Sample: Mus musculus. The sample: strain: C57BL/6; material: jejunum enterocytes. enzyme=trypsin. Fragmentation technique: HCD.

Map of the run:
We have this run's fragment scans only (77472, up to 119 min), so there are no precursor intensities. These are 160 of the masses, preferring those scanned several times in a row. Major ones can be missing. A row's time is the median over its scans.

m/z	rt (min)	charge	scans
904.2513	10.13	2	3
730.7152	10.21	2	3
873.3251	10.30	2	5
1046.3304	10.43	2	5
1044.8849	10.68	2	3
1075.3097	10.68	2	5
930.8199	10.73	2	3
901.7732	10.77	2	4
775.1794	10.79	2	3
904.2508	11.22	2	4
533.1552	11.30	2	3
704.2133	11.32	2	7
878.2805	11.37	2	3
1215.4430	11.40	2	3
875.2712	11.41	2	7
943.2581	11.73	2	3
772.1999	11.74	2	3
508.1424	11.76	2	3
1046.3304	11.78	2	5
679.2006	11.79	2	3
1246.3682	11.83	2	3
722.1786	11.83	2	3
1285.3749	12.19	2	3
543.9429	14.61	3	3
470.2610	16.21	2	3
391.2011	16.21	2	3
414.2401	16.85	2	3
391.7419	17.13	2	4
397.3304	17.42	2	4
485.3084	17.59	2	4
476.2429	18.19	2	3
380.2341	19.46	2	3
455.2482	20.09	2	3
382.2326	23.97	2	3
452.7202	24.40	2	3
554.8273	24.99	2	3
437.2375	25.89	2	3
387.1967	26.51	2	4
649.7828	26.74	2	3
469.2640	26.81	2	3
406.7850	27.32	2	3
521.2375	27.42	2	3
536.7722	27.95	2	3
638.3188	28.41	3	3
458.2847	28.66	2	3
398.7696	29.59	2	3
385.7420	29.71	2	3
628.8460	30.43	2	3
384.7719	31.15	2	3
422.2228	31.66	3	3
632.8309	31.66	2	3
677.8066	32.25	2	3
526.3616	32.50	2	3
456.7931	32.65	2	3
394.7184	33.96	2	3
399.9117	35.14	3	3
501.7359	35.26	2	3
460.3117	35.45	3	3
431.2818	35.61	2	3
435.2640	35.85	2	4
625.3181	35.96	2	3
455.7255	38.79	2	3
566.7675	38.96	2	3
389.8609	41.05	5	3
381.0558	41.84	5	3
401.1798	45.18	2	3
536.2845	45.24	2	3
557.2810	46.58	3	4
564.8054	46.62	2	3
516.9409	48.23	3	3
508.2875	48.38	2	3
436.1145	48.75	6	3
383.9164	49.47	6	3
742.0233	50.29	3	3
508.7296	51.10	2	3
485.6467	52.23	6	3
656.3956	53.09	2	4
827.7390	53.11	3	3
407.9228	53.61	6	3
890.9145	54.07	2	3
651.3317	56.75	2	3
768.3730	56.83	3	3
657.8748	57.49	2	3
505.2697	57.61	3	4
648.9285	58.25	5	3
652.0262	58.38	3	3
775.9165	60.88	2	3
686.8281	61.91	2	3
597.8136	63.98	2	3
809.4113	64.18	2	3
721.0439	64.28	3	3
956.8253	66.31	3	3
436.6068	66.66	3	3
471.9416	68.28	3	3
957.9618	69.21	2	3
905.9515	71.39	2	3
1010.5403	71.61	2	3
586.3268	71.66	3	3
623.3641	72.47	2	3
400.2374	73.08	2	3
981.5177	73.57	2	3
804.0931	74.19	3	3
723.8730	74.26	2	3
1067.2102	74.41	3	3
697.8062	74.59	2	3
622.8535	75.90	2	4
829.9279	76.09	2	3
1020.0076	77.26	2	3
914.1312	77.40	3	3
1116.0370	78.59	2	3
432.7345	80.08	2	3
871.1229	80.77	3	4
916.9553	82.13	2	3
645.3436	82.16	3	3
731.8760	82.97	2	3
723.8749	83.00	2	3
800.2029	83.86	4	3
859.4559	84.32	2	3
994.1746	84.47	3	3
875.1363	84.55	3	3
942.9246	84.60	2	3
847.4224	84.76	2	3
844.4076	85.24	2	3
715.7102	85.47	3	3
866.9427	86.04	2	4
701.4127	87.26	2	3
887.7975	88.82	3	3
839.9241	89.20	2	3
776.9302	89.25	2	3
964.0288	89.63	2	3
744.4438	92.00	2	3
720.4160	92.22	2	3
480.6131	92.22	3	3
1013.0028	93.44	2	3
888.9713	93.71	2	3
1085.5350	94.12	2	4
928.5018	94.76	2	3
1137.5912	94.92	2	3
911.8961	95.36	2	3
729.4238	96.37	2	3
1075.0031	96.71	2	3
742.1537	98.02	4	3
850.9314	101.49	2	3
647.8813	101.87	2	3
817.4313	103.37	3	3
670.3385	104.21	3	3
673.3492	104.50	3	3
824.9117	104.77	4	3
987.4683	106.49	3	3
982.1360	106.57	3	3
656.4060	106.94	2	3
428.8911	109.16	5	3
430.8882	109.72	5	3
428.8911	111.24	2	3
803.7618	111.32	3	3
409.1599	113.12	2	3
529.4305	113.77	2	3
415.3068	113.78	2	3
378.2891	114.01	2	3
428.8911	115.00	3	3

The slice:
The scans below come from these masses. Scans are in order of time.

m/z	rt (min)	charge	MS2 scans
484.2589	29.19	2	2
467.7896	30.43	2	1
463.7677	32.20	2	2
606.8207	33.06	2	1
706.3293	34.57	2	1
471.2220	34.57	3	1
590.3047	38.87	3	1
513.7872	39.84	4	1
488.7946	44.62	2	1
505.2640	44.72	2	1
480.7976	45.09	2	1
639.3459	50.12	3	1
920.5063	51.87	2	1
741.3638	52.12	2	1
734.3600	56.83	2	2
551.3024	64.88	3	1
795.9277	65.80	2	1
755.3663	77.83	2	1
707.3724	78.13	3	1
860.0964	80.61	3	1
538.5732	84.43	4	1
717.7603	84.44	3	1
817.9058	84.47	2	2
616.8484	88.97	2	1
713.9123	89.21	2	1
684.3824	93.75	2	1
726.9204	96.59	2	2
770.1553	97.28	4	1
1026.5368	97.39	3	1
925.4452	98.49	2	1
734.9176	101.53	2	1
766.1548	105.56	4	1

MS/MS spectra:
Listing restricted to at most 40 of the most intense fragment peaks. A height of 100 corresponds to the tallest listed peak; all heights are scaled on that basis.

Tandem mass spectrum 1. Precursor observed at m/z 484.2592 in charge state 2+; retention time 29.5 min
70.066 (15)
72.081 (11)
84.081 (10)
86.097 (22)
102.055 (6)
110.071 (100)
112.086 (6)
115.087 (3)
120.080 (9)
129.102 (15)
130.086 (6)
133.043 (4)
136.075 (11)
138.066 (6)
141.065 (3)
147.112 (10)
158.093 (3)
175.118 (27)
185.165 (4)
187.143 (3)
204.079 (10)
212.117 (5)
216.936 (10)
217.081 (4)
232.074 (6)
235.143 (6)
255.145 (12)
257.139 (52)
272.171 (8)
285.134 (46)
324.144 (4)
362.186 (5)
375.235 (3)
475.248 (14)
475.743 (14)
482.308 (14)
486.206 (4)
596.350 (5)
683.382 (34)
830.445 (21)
Best hit: HFSNPIPR
Match confidence: 0.99
Labelled peaks: 70.066 imm(P), 86.097 imm(L/I), 110.071 imm(H), 112.086 imm(R-17), 120.080 imm(F), 158.093 y1-17, 175.118 y1, 255.145 y2-17, 257.139 a2, 272.171 y2, 285.134 b2, 475.248 p-18(2+), 475.743 p-17(2+), 482.308 y4, 486.206 b4, 596.350 y5, 683.382 y6, 830.445 y7

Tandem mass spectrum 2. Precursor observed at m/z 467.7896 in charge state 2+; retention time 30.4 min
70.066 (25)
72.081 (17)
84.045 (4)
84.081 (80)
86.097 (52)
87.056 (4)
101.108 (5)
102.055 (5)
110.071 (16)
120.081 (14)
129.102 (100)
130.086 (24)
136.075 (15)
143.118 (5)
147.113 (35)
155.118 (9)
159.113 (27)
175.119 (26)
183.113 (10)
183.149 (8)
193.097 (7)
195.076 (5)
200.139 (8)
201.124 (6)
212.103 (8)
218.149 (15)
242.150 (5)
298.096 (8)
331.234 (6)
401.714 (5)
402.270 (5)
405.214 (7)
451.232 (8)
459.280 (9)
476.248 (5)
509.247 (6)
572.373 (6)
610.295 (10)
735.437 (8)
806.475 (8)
Best hit: KAYGLALAK
Match confidence: 0.99
Labelled peaks: 84.081 imm(K-17), 86.097 imm(L/I), 101.108 a1, 129.102 y1-18, 130.086 y1-17, 136.075 imm(Y), 147.113 y1, 183.113 b2-17, 200.139 b2, 201.124 y2-17, 218.149 y2, 242.150 internal GLA, 331.234 y3, 402.270 y4, 405.214 internal AYGL, 459.280 p-17(2+), 572.373 y6, 735.437 y7, 806.475 y8

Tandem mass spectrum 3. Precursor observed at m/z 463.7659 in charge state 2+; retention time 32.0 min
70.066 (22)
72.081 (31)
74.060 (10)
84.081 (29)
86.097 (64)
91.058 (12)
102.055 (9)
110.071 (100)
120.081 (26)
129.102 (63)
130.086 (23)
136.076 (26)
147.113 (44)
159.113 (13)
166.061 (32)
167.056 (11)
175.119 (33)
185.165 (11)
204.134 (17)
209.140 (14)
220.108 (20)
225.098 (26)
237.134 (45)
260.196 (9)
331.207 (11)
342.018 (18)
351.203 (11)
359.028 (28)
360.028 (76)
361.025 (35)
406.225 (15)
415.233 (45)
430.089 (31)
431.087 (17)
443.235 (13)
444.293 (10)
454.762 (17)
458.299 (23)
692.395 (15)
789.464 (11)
Best hit: HSMILVAR
Match confidence: 0.90
Labelled peaks: 72.081 imm(V), 86.097 imm(L/I), 110.071 imm(H), 175.119 y1, 225.098 b2, 454.762 p-18(2+), 789.464 y7

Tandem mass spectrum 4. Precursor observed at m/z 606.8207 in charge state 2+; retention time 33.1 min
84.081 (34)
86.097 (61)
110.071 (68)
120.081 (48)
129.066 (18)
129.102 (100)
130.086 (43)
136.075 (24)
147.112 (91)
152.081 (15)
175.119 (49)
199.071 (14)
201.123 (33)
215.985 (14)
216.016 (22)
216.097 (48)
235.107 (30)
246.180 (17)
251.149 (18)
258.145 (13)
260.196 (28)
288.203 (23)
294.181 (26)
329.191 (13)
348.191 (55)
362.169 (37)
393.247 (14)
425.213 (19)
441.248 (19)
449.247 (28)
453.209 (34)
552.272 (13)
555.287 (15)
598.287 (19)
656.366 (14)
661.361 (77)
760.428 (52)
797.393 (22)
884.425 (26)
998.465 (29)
Best hit: SDLHVGITNTR
Match confidence: 0.90
Labelled peaks: 86.097 imm(L/I), 110.071 imm(H), 175.119 y1, 425.213 a4, 449.247 y8(2+), 453.209 b4, 552.272 b5, 661.361 y6, 760.428 y7
Further peaks fit a co-eluting peptide: TNNSNQNFFK (2+, m/z 607.28): 147.112 y1, 216.097 b2, 294.181 y2, 441.248 y3, 555.287 y4, 797.393 y6, 884.425 y7, 998.465 y8

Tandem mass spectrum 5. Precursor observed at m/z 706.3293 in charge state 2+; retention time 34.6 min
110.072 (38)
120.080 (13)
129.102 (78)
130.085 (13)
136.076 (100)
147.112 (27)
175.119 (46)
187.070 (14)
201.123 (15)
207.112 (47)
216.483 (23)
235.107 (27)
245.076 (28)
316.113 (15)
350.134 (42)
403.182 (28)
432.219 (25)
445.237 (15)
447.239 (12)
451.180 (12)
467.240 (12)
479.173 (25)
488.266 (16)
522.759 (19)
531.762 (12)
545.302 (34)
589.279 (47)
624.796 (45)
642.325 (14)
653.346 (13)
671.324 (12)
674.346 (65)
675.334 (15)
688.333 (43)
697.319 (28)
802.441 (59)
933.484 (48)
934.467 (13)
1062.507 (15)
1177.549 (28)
Best hit: YADEMKEIQER
Match confidence: 0.99
Labelled peaks: 136.076 imm(Y), 175.119 y1, 187.070 internal AD, 207.112 a2, 235.107 b2, 245.076 internal DE, 316.113 internal ADE, 350.134 b3, 432.219 y3, 451.180 a4, 467.240 y7(2+), 479.173 b4, 522.759 y8-18(2+), 531.762 y8(2+), 545.302 y4, 589.279 y9(2+), 624.796 y10(2+), 674.346 y5, 697.319 p-18(2+), 802.441 y6, 933.484 y7, 1177.549 y9

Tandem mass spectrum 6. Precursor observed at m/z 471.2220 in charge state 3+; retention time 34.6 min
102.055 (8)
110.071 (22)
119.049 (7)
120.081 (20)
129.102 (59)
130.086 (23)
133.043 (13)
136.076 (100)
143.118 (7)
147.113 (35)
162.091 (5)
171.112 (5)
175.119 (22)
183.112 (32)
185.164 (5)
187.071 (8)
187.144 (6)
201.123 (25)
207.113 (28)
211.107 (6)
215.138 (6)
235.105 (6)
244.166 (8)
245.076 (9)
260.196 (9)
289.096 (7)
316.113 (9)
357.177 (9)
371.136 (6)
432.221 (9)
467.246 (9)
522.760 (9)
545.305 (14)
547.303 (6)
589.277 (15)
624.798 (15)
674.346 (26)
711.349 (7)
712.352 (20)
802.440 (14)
Same neutral mass as scan 5, at another charge and at about the same time. Shared peaks include scan 5's y1, y3, y4, y5, y6, y7(2+), y9(2+) and y10(2+).
Best hit: YADEMKEIQER
Match confidence: 0.99
Labelled peaks: 102.055 imm(E), 136.076 imm(Y), 175.119 y1, 187.071 internal AD, 207.113 a2, 235.105 b2, 245.076 internal DE, 316.113 internal ADE, 432.221 y3, 467.246 y7(2+), 522.760 y8-18(2+), 545.305 y4, 589.277 y9(2+), 624.798 y10(2+), 674.346 y5, 802.440 y6

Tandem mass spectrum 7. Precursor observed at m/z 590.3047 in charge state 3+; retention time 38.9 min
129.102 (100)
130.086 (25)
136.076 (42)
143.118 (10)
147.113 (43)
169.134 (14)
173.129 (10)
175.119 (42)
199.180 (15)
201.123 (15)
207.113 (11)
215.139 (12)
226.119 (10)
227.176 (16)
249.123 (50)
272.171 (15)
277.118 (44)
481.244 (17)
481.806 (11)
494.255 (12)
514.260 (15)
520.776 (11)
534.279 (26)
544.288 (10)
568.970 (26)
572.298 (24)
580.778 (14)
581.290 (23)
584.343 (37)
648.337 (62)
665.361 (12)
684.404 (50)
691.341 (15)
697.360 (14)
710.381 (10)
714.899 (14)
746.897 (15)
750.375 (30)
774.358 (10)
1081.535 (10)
Best hit: FEVKDLNM[Oxidation]KPGM[Oxidation]SLK
Match confidence: 0.90
Labelled peaks: 129.102 y1-18, 130.086 y1-17, 147.113 y1, 249.123 a2, 277.118 b2, 568.970 p-64(3+), 584.343 y6-64, 648.337 y6, 665.361 y12-64(2+), 697.360 y12(2+), 714.899 y13-64(2+), 746.897 y13(2+)

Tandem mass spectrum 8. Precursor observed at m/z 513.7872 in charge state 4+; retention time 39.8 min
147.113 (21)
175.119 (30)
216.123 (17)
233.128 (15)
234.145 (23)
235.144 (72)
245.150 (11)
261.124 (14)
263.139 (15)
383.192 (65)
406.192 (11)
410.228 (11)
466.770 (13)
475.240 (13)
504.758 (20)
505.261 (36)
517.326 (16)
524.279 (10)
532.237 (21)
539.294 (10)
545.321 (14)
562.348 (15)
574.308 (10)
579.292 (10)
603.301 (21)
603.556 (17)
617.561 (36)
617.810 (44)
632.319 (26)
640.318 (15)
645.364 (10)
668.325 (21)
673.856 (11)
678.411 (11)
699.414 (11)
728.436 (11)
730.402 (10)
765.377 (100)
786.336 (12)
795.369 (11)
Best hit: LQTHLLGNIHTHLVHYR
Match confidence: 0.90
Labelled peaks: 175.119 y1, 410.228 b11(3+), 475.240 y3, 574.308 y4, 673.856 y11(2+), 730.402 y12(2+)

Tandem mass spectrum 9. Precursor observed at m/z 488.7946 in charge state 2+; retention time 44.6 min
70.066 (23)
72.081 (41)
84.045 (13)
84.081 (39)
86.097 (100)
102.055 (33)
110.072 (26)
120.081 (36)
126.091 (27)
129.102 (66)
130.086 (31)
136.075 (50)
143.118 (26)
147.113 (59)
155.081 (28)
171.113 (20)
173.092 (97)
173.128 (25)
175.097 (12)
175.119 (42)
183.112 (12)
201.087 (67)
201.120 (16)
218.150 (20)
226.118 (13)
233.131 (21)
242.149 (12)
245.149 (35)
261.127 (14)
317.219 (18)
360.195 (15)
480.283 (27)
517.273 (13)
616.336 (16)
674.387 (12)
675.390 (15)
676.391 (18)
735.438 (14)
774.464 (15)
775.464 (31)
Relative to scan 2, this peptide measures about 42.01 Da heavier. Shared peaks include that scan's y1, y2 and y7. Shifted by that mass: scan 2's b2 to 242.149.
Best hit: [Acetyl]-KAYGLALAK
Match confidence: 0.85
Labelled peaks: 84.081 imm(K-17), 86.097 imm(L/I), 129.102 y1-18, 130.086 y1-17, 136.075 imm(Y), 143.118 a1, 147.113 y1, 171.113 b1, 218.150 y2, 242.149 b2, 480.283 p-17(2+), 735.438 y7

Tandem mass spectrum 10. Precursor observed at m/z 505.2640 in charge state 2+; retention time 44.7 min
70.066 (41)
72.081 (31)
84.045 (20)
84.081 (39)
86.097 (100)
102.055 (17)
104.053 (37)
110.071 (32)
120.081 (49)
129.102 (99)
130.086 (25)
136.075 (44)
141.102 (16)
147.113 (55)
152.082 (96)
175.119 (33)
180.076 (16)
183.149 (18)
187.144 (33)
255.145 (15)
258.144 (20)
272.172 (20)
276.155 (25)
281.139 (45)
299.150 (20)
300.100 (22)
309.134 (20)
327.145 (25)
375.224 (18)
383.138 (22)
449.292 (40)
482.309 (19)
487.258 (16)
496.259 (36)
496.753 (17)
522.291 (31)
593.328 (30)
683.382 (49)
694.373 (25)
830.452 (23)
Against scan 1, this peptide measures about 42.01 Da heavier. The peaks in common include scan 1's y1, y2, y4, y6 and y7. Moved by the same mass: scan 1's b2 to 327.145.
Best hit: [Acetyl]-HFSNPIPR
Match confidence: 0.80
Labelled peaks: 70.066 imm(P), 86.097 imm(L/I), 110.071 imm(H), 120.081 imm(F), 152.082 a1, 175.119 y1, 180.076 b1, 255.145 y2-17, 272.172 y2, 299.150 a2, 309.134 b2-18, 327.145 b2, 482.309 y4, 496.259 p-18(2+), 496.753 p-17(2+), 683.382 y6, 830.452 y7

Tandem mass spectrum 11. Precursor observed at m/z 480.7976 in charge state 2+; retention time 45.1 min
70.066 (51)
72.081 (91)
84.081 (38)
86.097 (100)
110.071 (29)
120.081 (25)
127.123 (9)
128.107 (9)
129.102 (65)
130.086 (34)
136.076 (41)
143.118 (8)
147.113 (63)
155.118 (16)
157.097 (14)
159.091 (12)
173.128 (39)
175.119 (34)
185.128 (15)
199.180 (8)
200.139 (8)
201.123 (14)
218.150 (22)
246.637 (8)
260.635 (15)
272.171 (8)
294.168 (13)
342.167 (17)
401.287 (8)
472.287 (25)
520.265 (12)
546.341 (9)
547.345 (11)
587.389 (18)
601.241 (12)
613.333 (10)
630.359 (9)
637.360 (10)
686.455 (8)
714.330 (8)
Compared with scan 9, the neutral mass is about 15.99 Da lighter. The peaks in common include that scan's y1 and y2. Shifted by that mass: scan 9's b1 to 155.118.
Best hit: [Delta:H(2)C(2)]-KAYGLALAK
Match confidence: 0.80
Labelled peaks: 84.081 imm(K-17), 86.097 imm(L/I), 127.123 a1, 129.102 y1-18, 130.086 y1-17, 136.076 imm(Y), 147.113 y1, 155.118 b1, 200.139 y2-18, 201.123 y2-17, 218.150 y2, 472.287 p-17(2+), 613.333 b6-17, 630.359 b6

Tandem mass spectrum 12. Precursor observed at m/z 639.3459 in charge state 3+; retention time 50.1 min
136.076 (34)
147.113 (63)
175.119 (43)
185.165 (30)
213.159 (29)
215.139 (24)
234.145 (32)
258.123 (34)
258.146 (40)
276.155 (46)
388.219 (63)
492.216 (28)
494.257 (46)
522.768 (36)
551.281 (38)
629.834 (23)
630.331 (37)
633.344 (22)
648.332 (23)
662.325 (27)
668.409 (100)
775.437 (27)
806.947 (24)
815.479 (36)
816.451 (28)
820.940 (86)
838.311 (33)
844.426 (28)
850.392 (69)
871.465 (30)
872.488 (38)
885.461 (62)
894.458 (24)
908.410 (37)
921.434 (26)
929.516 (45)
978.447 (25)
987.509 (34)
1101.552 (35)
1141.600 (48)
Best hit: IREVLGFGGPDTRLEEK
Match confidence: 0.90
Labelled peaks: 147.113 y1, 185.165 internal VL-28, 213.159 internal VL, 258.146 y2-18, 276.155 y2, 388.219 y6(2+), 494.257 y8(2+), 522.768 y9(2+), 551.281 y10(2+), 633.344 p-18(3+), 668.409 b6, 775.437 y6, 815.479 b7, 820.940 b15(2+), 885.461 b16(2+), 929.516 b9, 987.509 y8, 1101.552 y10, 1141.600 b11

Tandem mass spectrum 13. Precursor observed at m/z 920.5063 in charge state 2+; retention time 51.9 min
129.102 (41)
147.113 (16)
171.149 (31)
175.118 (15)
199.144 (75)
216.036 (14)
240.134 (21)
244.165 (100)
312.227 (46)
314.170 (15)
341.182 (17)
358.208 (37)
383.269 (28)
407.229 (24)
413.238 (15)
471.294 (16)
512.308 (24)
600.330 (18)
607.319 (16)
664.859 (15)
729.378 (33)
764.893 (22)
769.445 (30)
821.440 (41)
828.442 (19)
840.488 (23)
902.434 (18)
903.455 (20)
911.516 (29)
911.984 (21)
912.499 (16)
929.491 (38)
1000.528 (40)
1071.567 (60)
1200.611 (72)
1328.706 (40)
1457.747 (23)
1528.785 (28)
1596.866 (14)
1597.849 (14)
Best hit: VVIAEKEAATVEELNPK
Match confidence: 0.99
Labelled peaks: 129.102 y1-18, 147.113 y1, 171.149 a2, 199.144 b2, 244.165 y2, 312.227 b3, 314.170 internal IAE, 341.182 y3-17, 358.208 y3, 383.269 b4, 413.238 internal VIAE, 471.294 y4, 512.308 b5, 600.330 y5, 664.859 y12(2+), 729.378 y6, 764.893 y14(2+), 769.445 b7, 821.440 y15(2+), 828.442 y7, 840.488 b8, 911.516 b9, 911.984 p-17(2+), 929.491 y8, 1000.528 y9, 1071.567 y10, 1200.611 y11, 1328.706 y12, 1457.747 y13, 1528.785 y14, 1596.866 b15

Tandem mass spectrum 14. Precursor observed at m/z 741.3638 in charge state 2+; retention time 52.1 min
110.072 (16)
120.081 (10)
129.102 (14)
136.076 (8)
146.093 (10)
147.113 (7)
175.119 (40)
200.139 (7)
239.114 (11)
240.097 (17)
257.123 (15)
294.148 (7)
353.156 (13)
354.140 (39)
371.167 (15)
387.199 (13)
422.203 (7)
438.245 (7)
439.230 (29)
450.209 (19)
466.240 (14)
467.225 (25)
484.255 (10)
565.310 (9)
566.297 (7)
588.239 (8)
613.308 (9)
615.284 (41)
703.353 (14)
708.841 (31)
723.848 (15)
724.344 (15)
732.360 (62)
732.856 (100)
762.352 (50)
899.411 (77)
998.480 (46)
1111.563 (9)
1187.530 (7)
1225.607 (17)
Best hit: QQNIVHFGGNPDR
Match confidence: 0.99
Labelled peaks: 110.072 imm(H), 120.081 imm(F), 175.119 y1, 239.114 b2-18, 240.097 b2-17, 257.123 b2, 353.156 b3-18, 354.140 b3-17, 371.167 b3, 387.199 y3, 450.209 y8(2+), 466.240 b4-18, 467.225 b4-17, 484.255 b4, 565.310 b5-18, 566.297 b5-17, 613.308 y11(2+), 615.284 y6, 703.353 b6-17, 732.360 p-18(2+), 732.856 p-17(2+), 762.352 y7, 899.411 y8, 998.480 y9, 1111.563 y10, 1225.607 y11

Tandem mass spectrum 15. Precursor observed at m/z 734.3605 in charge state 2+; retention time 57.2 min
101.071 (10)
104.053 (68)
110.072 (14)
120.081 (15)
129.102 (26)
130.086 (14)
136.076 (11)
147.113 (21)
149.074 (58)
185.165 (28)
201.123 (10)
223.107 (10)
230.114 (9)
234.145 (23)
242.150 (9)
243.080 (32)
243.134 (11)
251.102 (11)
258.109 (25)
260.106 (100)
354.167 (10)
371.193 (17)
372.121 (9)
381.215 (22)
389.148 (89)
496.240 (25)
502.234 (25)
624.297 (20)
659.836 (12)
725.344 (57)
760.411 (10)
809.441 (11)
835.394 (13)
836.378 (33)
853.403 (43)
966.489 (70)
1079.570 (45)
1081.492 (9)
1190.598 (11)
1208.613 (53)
Best hit: MQELLQTQDFSK
Match confidence: 0.99
Labelled peaks: 101.071 imm(Q), 104.053 imm(M), 120.081 imm(F), 129.102 y1-18, 130.086 y1-17, 147.113 y1, 230.114 internal QT, 234.145 y2, 242.150 internal LQ, 243.080 b2-17, 243.134 internal EL, 258.109 internal QE, 260.106 b2, 354.167 y6-18(2+), 371.193 internal QEL, 372.121 b3-17, 381.215 y3, 389.148 b3, 496.240 y4, 502.234 b4, 624.297 y5, 659.836 y11-18(2+), 725.344 y6, 835.394 y7-18, 836.378 y7-17, 853.403 y7, 966.489 y8, 1079.570 y9, 1190.598 y10-18, 1208.613 y10

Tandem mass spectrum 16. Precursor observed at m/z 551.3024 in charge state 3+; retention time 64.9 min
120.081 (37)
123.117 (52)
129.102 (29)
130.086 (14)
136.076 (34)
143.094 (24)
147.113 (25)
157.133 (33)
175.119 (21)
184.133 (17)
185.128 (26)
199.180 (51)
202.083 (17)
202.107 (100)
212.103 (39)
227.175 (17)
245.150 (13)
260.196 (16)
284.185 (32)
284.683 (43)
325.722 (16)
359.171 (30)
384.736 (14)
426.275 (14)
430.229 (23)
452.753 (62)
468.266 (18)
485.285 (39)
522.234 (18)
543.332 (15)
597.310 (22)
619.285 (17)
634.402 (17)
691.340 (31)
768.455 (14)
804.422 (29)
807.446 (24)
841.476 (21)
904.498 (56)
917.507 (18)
Best hit: IIPNFYPPLEGHVR
Match confidence: 0.90
Labelled peaks: 120.081 imm(F), 136.076 imm(Y), 175.119 y1, 199.180 a2, 227.175 b2, 359.171 internal PNF, 452.753 y8(2+), 468.266 y4, 522.234 internal PNFY, 597.310 y5, 619.285 internal PNFYP, 807.446 y7, 904.498 y8

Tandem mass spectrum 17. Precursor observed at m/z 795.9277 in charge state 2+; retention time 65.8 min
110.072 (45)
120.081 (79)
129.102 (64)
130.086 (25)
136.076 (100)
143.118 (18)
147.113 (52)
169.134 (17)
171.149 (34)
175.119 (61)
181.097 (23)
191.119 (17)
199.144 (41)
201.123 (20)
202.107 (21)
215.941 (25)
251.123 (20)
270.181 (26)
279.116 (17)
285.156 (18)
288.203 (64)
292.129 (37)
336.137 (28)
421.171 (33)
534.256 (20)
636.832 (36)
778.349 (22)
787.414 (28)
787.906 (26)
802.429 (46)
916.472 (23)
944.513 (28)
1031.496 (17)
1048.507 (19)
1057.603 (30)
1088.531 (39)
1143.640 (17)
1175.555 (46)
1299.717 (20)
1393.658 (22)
Best hit: YQELINDIAKDIR
Match confidence: 0.99
Labelled peaks: 136.076 imm(Y), 175.119 y1, 288.203 y2, 292.129 b2, 421.171 b3, 534.256 b4, 787.414 p-17(2+), 944.513 y8, 1057.603 y9, 1299.717 y11

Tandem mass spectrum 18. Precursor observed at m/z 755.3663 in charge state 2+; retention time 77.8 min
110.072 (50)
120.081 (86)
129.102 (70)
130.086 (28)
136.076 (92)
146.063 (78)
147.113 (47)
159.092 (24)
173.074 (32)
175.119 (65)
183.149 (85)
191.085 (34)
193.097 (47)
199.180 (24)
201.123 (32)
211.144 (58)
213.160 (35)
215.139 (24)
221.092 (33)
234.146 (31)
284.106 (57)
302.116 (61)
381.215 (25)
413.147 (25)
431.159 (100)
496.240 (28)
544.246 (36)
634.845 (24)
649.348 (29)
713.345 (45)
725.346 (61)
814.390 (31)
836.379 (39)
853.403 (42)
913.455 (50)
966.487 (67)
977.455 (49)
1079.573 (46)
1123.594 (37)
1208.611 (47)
Relative to scan 15, the neutral mass is about 42.01 Da heavier. Recurring here: scan 15's y2, y3, y4, y6, y7, y8, y9 and y10. Moved by the same mass: that scan's b2 to 302.116, b3 to 431.159, b4 to 544.246.
Best hit: [Delta:H(2)C(2)]-M[Oxidation]QELLQTQDFSK
Match confidence: 0.85
Labelled peaks: 120.081 imm(F), 129.102 y1-18, 130.086 y1-17, 146.063 a1, 147.113 y1, 234.146 y2, 284.106 b2-18, 302.116 b2, 381.215 y3, 413.147 b3-18, 431.159 b3, 496.240 y4, 544.246 b4, 725.346 y6, 836.379 y7-17, 853.403 y7, 966.487 y8, 1079.573 y9, 1208.611 y10

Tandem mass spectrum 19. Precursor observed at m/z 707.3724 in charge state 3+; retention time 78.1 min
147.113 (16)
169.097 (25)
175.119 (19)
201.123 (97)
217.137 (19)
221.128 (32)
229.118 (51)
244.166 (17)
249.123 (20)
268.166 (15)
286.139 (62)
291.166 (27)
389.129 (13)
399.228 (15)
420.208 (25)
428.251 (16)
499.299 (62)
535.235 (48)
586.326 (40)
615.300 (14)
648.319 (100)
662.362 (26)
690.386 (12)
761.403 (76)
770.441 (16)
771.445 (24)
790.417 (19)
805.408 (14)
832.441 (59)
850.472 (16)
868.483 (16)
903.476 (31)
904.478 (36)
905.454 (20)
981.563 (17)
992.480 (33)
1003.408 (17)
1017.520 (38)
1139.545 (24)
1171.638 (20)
Best hit: KEGLPLETLFSDQYPQVR
Match confidence: 0.99
Labelled peaks: 175.119 y1, 268.166 internal GLP, 428.251 b4, 499.299 y4, 662.362 y5, 790.417 y6, 850.472 b8-18, 868.483 b8, 903.476 y15(2+), 905.454 y7, 981.563 b9, 992.480 y8, 1139.545 y9
Further peaks fit a co-eluting peptide: DLGLSESGEDVNAAILDESGK (3+, m/z 707.01): 147.113 y1, 229.118 b2, 286.139 b3, 291.166 y3, 420.208 y4, 535.235 y5, 615.300 b6, 648.319 y6, 761.403 y7, 832.441 y8, 1017.520 y10

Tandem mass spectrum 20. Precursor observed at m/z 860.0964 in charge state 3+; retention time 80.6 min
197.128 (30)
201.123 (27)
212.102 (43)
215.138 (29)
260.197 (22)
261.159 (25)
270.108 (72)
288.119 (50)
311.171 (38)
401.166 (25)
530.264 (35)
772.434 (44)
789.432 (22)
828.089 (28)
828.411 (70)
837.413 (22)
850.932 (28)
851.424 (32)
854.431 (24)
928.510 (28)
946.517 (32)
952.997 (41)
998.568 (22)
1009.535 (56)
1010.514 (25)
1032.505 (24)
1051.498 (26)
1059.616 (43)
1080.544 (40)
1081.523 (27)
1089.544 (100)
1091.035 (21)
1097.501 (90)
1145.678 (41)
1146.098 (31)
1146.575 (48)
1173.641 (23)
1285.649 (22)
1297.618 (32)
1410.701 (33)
Best hit: ASEIC[Carbamidomethyl]LDDVATTEKELDTVEVLK
Match confidence: 0.60
Labelled peaks: 260.197 y2, 270.108 b3-18, 288.119 b3, 401.166 internal DDVA, 854.431 p-17(3+), 952.997 y17(2+), 1009.535 y18(2+), 1080.544 y19-18(2+), 1089.544 y19(2+), 1146.098 y20(2+)

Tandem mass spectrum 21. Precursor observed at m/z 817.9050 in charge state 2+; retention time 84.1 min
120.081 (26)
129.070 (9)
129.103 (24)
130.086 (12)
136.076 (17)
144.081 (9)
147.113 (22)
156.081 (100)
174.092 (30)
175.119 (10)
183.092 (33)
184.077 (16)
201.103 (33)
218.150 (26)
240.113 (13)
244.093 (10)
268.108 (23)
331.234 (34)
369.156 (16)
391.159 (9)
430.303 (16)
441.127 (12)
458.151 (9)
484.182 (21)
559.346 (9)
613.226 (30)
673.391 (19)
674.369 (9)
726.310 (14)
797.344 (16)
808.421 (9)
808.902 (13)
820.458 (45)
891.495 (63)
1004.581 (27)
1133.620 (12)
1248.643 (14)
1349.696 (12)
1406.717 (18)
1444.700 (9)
Best hit: [Acetyl]-WGTDELAFNEVLAK
Match confidence: 0.85
Labelled peaks: 120.081 imm(F), 129.103 y1-18, 130.086 y1-17, 147.113 y1, 201.103 a1, 218.150 y2, 244.093 internal NE, 268.108 b2-18, 331.234 y3, 369.156 b3-18, 391.159 internal FNE, 430.303 y4, 484.182 b4-18, 559.346 y5, 613.226 b5-18, 673.391 y6, 726.310 b6-18, 797.344 b7-18, 808.902 p-18(2+), 820.458 y7, 891.495 y8, 1004.581 y9, 1133.620 y10, 1248.643 y11, 1349.696 y12, 1406.717 y13

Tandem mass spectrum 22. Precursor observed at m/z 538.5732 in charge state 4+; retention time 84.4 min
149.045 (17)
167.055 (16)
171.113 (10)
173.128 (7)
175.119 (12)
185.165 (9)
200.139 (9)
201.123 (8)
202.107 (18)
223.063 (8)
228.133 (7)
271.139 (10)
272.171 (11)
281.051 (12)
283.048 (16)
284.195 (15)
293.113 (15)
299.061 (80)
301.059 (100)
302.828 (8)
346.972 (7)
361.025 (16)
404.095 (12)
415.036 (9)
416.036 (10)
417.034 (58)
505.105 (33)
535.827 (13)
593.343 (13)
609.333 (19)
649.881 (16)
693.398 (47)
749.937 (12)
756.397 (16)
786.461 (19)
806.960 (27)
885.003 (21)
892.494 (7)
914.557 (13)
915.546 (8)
Best hit: LGLVGVNLSLDGVKSWLKPR
Match confidence: 0.99
Labelled peaks: 171.113 b2, 175.119 y1, 271.139 internal GVN, 272.171 y2, 284.195 b3, 535.827 y9(2+), 593.343 y10(2+), 649.881 y11(2+), 693.398 y12(2+), 749.937 y13(2+), 786.461 y6, 806.960 y14(2+), 885.003 y16(2+), 914.557 y7

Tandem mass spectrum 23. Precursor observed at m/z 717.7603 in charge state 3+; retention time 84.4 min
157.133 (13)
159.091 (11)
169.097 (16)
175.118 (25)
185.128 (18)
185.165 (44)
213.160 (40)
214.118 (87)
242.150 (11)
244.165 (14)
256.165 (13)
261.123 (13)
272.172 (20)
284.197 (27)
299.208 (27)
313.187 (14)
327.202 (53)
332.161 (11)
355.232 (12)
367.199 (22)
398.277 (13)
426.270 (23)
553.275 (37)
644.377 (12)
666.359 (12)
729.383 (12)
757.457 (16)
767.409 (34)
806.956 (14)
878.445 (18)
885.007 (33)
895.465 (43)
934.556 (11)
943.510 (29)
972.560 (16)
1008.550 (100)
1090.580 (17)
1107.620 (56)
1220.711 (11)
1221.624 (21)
The same neutral mass as scan 22, at another charge and at about the same time. Recurring here: that scan's b3, y1, y2, y14(2+) and y16(2+).
Best hit: LGLVGVNLSLDGVKSWLKPR
Match confidence: 0.90
Labelled peaks: 159.091 imm(W), 175.118 y1, 272.172 y2, 284.197 b3, 806.956 y14(2+), 885.007 y16(2+)
Further peaks fit a co-eluting peptide: AAALVLQTIWGYK (2+, m/z 717.41): 214.118 b3, 327.202 b4, 367.199 y3, 426.270 b5, 553.275 y4, 666.359 y5, 767.409 y6, 895.465 y7, 1008.550 y8, 1107.620 y9, 1220.711 y10

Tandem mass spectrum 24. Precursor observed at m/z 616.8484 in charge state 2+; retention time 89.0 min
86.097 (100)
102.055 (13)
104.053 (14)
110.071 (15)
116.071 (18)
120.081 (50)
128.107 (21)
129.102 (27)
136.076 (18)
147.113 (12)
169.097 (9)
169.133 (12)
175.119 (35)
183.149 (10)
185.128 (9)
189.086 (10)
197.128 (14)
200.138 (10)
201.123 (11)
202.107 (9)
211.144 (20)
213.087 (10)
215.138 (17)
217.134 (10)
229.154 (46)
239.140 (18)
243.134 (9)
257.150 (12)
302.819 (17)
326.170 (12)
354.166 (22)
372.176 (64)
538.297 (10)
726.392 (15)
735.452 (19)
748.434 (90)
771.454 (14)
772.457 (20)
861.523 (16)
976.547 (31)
Best hit: [Acetyl]-TLDLPIYVTR
Match confidence: 0.80
Labelled peaks: 86.097 imm(L/I), 116.071 a1, 136.076 imm(Y), 175.119 y1, 183.149 internal LP-28, 201.123 internal VT, 211.144 internal LP, 229.154 a2, 239.140 b2-18, 257.150 b2, 326.170 internal DLP, 354.166 b3-18, 372.176 b3, 538.297 y4, 748.434 y6, 861.523 y7, 976.547 y8

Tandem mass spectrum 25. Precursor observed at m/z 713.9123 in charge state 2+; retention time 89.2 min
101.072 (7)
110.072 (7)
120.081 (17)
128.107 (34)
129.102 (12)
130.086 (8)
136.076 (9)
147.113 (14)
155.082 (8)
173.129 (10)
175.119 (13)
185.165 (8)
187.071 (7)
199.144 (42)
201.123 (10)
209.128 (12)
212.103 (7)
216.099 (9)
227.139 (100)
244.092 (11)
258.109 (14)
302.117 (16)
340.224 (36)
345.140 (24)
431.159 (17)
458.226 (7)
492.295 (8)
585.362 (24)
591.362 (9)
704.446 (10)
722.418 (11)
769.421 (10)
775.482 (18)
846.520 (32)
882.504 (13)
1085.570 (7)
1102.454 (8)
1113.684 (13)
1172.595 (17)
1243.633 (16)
Best hit: AGAGGPGLAALVAFVR
Match confidence: 0.90
Labelled peaks: 101.072 a2, 120.081 imm(F), 175.119 y1, 492.295 y4, 591.362 y5, 704.446 y6, 775.482 y7, 846.520 y8, 1113.684 y11

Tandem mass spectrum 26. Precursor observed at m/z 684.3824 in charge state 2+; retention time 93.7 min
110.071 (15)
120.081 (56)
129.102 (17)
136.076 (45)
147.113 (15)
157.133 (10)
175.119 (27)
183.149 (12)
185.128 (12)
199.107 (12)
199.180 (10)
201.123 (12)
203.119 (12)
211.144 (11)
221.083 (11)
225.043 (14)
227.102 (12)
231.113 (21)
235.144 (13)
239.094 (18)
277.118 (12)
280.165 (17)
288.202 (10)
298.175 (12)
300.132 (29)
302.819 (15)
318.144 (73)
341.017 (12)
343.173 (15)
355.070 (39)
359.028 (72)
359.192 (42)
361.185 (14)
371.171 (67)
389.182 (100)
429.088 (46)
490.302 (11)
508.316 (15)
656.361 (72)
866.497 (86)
Best hit: [Delta:H(2)C(2)]-FGSAIPIPSLPDK
Match confidence: 0.90
Labelled peaks: 120.081 imm(F), 129.102 y1-18, 147.113 y1, 157.133 internal AI-28, 183.149 internal IP-28, 185.128 internal AI, 201.123 internal SL, 203.119 a2, 211.144 internal IP, 231.113 b2, 280.165 internal IPS-18, 298.175 internal IPS, 300.132 b3-18, 318.144 b3, 359.192 y3, 361.185 a4, 371.171 b4-18, 389.182 b4, 508.316 internal PIPSL, 656.361 y6, 866.497 y8

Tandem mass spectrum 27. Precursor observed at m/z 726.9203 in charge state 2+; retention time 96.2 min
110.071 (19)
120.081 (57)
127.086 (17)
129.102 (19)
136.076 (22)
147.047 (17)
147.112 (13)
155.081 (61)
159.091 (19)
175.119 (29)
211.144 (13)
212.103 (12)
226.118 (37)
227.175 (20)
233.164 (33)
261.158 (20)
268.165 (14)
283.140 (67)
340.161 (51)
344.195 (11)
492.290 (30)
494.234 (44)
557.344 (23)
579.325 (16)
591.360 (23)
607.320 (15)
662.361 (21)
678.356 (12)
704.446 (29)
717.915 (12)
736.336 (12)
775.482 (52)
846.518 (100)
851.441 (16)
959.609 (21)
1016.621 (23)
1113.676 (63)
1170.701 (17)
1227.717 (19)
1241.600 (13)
Against scan 25, this peptide measures about 26.02 Da heavier. The peaks in common include that scan's y1, y4, y5, y6, y7, y8 and y11.
Best hit: [Delta:H(2)C(2)]-AGAGGPGLAALVAFVR
Match confidence: 0.90
Labelled peaks: 120.081 imm(F), 127.086 a2, 155.081 b2, 175.119 y1, 212.103 internal GGP, 226.118 b3, 268.165 internal PGL, 283.140 b4, 340.161 b5, 492.290 y4, 494.234 b7, 557.344 y11(2+), 579.325 a8, 591.360 y5, 607.320 b8, 678.356 b9, 704.446 y6, 717.915 p-18(2+), 775.482 y7, 846.518 y8, 959.609 y9, 1016.621 y10, 1113.676 y11, 1170.701 y12, 1227.717 y13

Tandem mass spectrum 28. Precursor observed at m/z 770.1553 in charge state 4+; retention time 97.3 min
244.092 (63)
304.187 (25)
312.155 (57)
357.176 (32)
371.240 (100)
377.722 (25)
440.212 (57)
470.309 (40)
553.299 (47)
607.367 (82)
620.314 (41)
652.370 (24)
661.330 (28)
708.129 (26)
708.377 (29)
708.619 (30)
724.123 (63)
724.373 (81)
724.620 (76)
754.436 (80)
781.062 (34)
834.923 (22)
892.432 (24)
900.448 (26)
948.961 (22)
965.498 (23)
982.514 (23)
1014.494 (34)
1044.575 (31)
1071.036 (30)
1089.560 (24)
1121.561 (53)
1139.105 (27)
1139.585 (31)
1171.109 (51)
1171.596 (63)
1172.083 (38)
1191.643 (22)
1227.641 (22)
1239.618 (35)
Best hit: IAPVDQIVTLMLDHM[Oxidation]TNTSNIFHVPVR
Match confidence: 0.90
Labelled peaks: 304.187 y5(2+), 312.155 internal PVD, 357.176 internal DQI, 371.240 y3, 377.722 y6(2+), 440.212 internal PVDQ, 470.309 y4, 553.299 internal PVDQI, 607.367 y5, 652.370 internal PVDQIV, 724.123 y25(4+), 724.373 y25(4+) M+1, 724.620 y25(4+) M+2, 754.436 y6, 781.062 y20(3+), 834.923 y14(2+), 892.432 y15(2+), 1014.494 y17(2+), 1071.036 y18(2+), 1089.560 y19-64(2+), 1121.561 y19(2+), 1227.641 y21(2+)

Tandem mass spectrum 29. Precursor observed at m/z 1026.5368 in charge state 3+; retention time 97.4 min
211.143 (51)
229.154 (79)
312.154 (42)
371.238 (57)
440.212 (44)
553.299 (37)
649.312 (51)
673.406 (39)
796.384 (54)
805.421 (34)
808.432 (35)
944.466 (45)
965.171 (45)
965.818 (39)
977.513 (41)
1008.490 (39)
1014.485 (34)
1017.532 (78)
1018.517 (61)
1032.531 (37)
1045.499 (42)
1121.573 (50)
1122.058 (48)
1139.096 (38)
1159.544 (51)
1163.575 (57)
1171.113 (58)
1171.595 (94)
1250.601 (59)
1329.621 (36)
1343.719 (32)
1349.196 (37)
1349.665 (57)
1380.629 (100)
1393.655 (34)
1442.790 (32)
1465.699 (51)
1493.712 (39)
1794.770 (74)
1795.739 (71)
Best hit: IAPVDQIVTLM[Oxidation]LDHMTNTSNIFHVPVR
Match confidence: 0.35
Competing matches: IAPVDQIVTLMLDHM[Oxidation]TNTSNIFHVPVR (confidence 0.25)
The fragments leave the site open.
Labelled peaks, assuming the first: 371.238 y3, 965.171 y25(3+), 1014.485 y17(2+), 1121.573 y19(2+), 1171.113 y20(2+), 1349.196 y23(2+)

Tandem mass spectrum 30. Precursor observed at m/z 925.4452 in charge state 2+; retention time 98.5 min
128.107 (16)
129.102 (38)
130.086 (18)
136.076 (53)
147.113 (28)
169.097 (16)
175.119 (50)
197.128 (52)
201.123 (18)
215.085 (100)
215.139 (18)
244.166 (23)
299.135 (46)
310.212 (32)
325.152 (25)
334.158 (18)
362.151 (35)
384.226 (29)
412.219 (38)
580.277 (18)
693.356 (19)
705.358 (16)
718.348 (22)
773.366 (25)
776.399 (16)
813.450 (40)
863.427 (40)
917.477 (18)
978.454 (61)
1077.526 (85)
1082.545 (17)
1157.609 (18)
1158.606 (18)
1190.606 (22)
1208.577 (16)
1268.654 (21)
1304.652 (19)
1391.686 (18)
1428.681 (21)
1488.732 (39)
Best hit: [Delta:H(2)C(2)]-MGFPSNIVDSAAENMIK
Match confidence: 0.80
Labelled peaks: 129.102 y1-18, 130.086 y1-17, 147.113 y1, 215.085 b2, 299.135 internal PSN, 334.158 a3, 362.151 b3, 412.219 internal PSNI, 705.358 y6, 773.366 b7, 776.399 y7, 863.427 y8, 978.454 y9, 1077.526 y10, 1190.606 y11, 1304.652 y12, 1391.686 y13, 1488.732 y14

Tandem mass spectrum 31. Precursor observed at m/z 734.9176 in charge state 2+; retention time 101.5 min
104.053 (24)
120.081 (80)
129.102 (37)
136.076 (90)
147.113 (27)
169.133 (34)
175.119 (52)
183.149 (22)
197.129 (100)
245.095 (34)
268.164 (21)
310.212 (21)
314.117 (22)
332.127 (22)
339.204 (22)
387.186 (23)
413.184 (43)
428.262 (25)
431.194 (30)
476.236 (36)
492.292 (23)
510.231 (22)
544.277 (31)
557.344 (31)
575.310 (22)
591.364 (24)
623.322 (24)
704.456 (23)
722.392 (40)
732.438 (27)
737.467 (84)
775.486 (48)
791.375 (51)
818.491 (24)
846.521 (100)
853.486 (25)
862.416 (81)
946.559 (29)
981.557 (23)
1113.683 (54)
Compared with scan 25, this peptide measures about 42.01 Da heavier. Shared peaks include scan 25's y1, y4, y5, y6, y7, y8 and y11.
Best hit: [Acetyl]-AGAGGPGLAALVAFVR
Match confidence: 0.75
Labelled peaks: 120.081 imm(F), 175.119 y1, 268.164 internal PGL, 339.204 internal PGLA, 492.292 y4, 510.231 b7, 557.344 y11(2+), 591.364 y5, 623.322 b8, 704.456 y6, 775.486 y7, 846.521 y8, 1113.683 y11

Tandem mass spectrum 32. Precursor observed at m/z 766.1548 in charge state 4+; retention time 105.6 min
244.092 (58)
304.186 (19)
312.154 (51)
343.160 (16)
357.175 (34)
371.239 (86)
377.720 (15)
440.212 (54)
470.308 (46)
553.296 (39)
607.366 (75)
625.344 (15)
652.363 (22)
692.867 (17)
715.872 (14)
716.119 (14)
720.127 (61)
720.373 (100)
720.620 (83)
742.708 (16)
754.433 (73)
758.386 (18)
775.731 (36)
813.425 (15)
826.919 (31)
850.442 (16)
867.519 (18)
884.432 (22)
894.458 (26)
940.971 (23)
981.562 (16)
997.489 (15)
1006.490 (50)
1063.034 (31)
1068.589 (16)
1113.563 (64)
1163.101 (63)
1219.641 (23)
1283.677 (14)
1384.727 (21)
Relative to scan 28, this peptide measures about 16.00 Da lighter. Shared peaks include scan 28's y3, y4, y5, y5(2+), y6 and y6(2+). Moved by the same mass, divided by the ion's charge: that scan's y14(2+) to 826.919, y15(2+) to 884.432, y17(2+) to 1006.490, y18(2+) to 1063.034, y19(2+) to 1113.563.
Best hit: IAPVDQIVTLMLDHMTNTSNIFHVPVR
Match confidence: 0.99
Labelled peaks: 244.092 internal DQ, 304.186 y5(2+), 312.154 internal PVD, 343.160 internal VDQ, 357.175 internal DQI, 371.239 y3, 377.720 y6(2+), 440.212 internal PVDQ, 470.308 y4, 553.296 internal PVDQI, 607.366 y5, 652.363 internal PVDQIV, 692.867 y12(2+), 720.127 y25(4+), 720.373 y25(4+) M+1, 720.620 y25(4+) M+2, 742.708 y19(3+), 754.433 y6, 758.386 y13(2+), 775.731 y20(3+), 813.425 y21(3+), 826.919 y14(2+), 867.519 y7, 884.432 y15(2+), 894.458 y23(3+), 940.971 y16(2+), 981.562 y8, 1006.490 y17(2+), 1063.034 y18(2+), 1068.589 y9, 1113.563 y19(2+), 1163.101 y20(2+), 1219.641 y21(2+), 1283.677 y11, 1384.727 y12

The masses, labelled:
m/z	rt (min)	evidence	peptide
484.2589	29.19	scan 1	HFSNPIPR
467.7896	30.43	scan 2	KAYGLALAK
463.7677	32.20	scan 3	HSMILVAR
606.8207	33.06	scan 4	SDLHVGITNTR
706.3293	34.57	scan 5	YADEMKEIQER
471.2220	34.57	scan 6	YADEMKEIQER
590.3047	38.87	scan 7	FEVKDLNM[Oxidation]KPGM[Oxidation]SLK
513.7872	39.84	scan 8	LQTHLLGNIHTHLVHYR
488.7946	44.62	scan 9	[Acetyl]-KAYGLALAK
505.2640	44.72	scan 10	[Acetyl]-HFSNPIPR (uncertain)
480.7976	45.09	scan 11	[Delta:H(2)C(2)]-KAYGLALAK (uncertain)
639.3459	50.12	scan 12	IREVLGFGGPDTRLEEK
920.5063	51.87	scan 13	VVIAEKEAATVEELNPK
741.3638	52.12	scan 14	QQNIVHFGGNPDR
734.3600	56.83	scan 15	MQELLQTQDFSK
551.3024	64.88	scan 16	IIPNFYPPLEGHVR
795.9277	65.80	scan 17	YQELINDIAKDIR
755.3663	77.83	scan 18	[Delta:H(2)C(2)]-M[Oxidation]QELLQTQDFSK
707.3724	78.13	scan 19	KEGLPLETLFSDQYPQVR
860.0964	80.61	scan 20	ASEIC[Carbamidomethyl]LDDVATTEKELDTVEVLK (uncertain)
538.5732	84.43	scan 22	LGLVGVNLSLDGVKSWLKPR
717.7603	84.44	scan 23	LGLVGVNLSLDGVKSWLKPR
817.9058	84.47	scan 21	[Acetyl]-WGTDELAFNEVLAK
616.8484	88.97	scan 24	[Acetyl]-TLDLPIYVTR (uncertain)
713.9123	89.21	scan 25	AGAGGPGLAALVAFVR
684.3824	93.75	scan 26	[Delta:H(2)C(2)]-FGSAIPIPSLPDK
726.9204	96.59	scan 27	[Delta:H(2)C(2)]-AGAGGPGLAALVAFVR
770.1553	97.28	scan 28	IAPVDQIVTLMLDHM[Oxidation]TNTSNIFHVPVR
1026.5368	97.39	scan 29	IAPVDQIVTLM[Oxidation]LDHMTNTSNIFHVPVR (only a guess)
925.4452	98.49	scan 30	[Delta:H(2)C(2)]-MGFPSNIVDSAAENMIK (uncertain)
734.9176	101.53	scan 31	[Acetyl]-AGAGGPGLAALVAFVR (uncertain)
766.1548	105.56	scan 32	IAPVDQIVTLMLDHMTNTSNIFHVPVR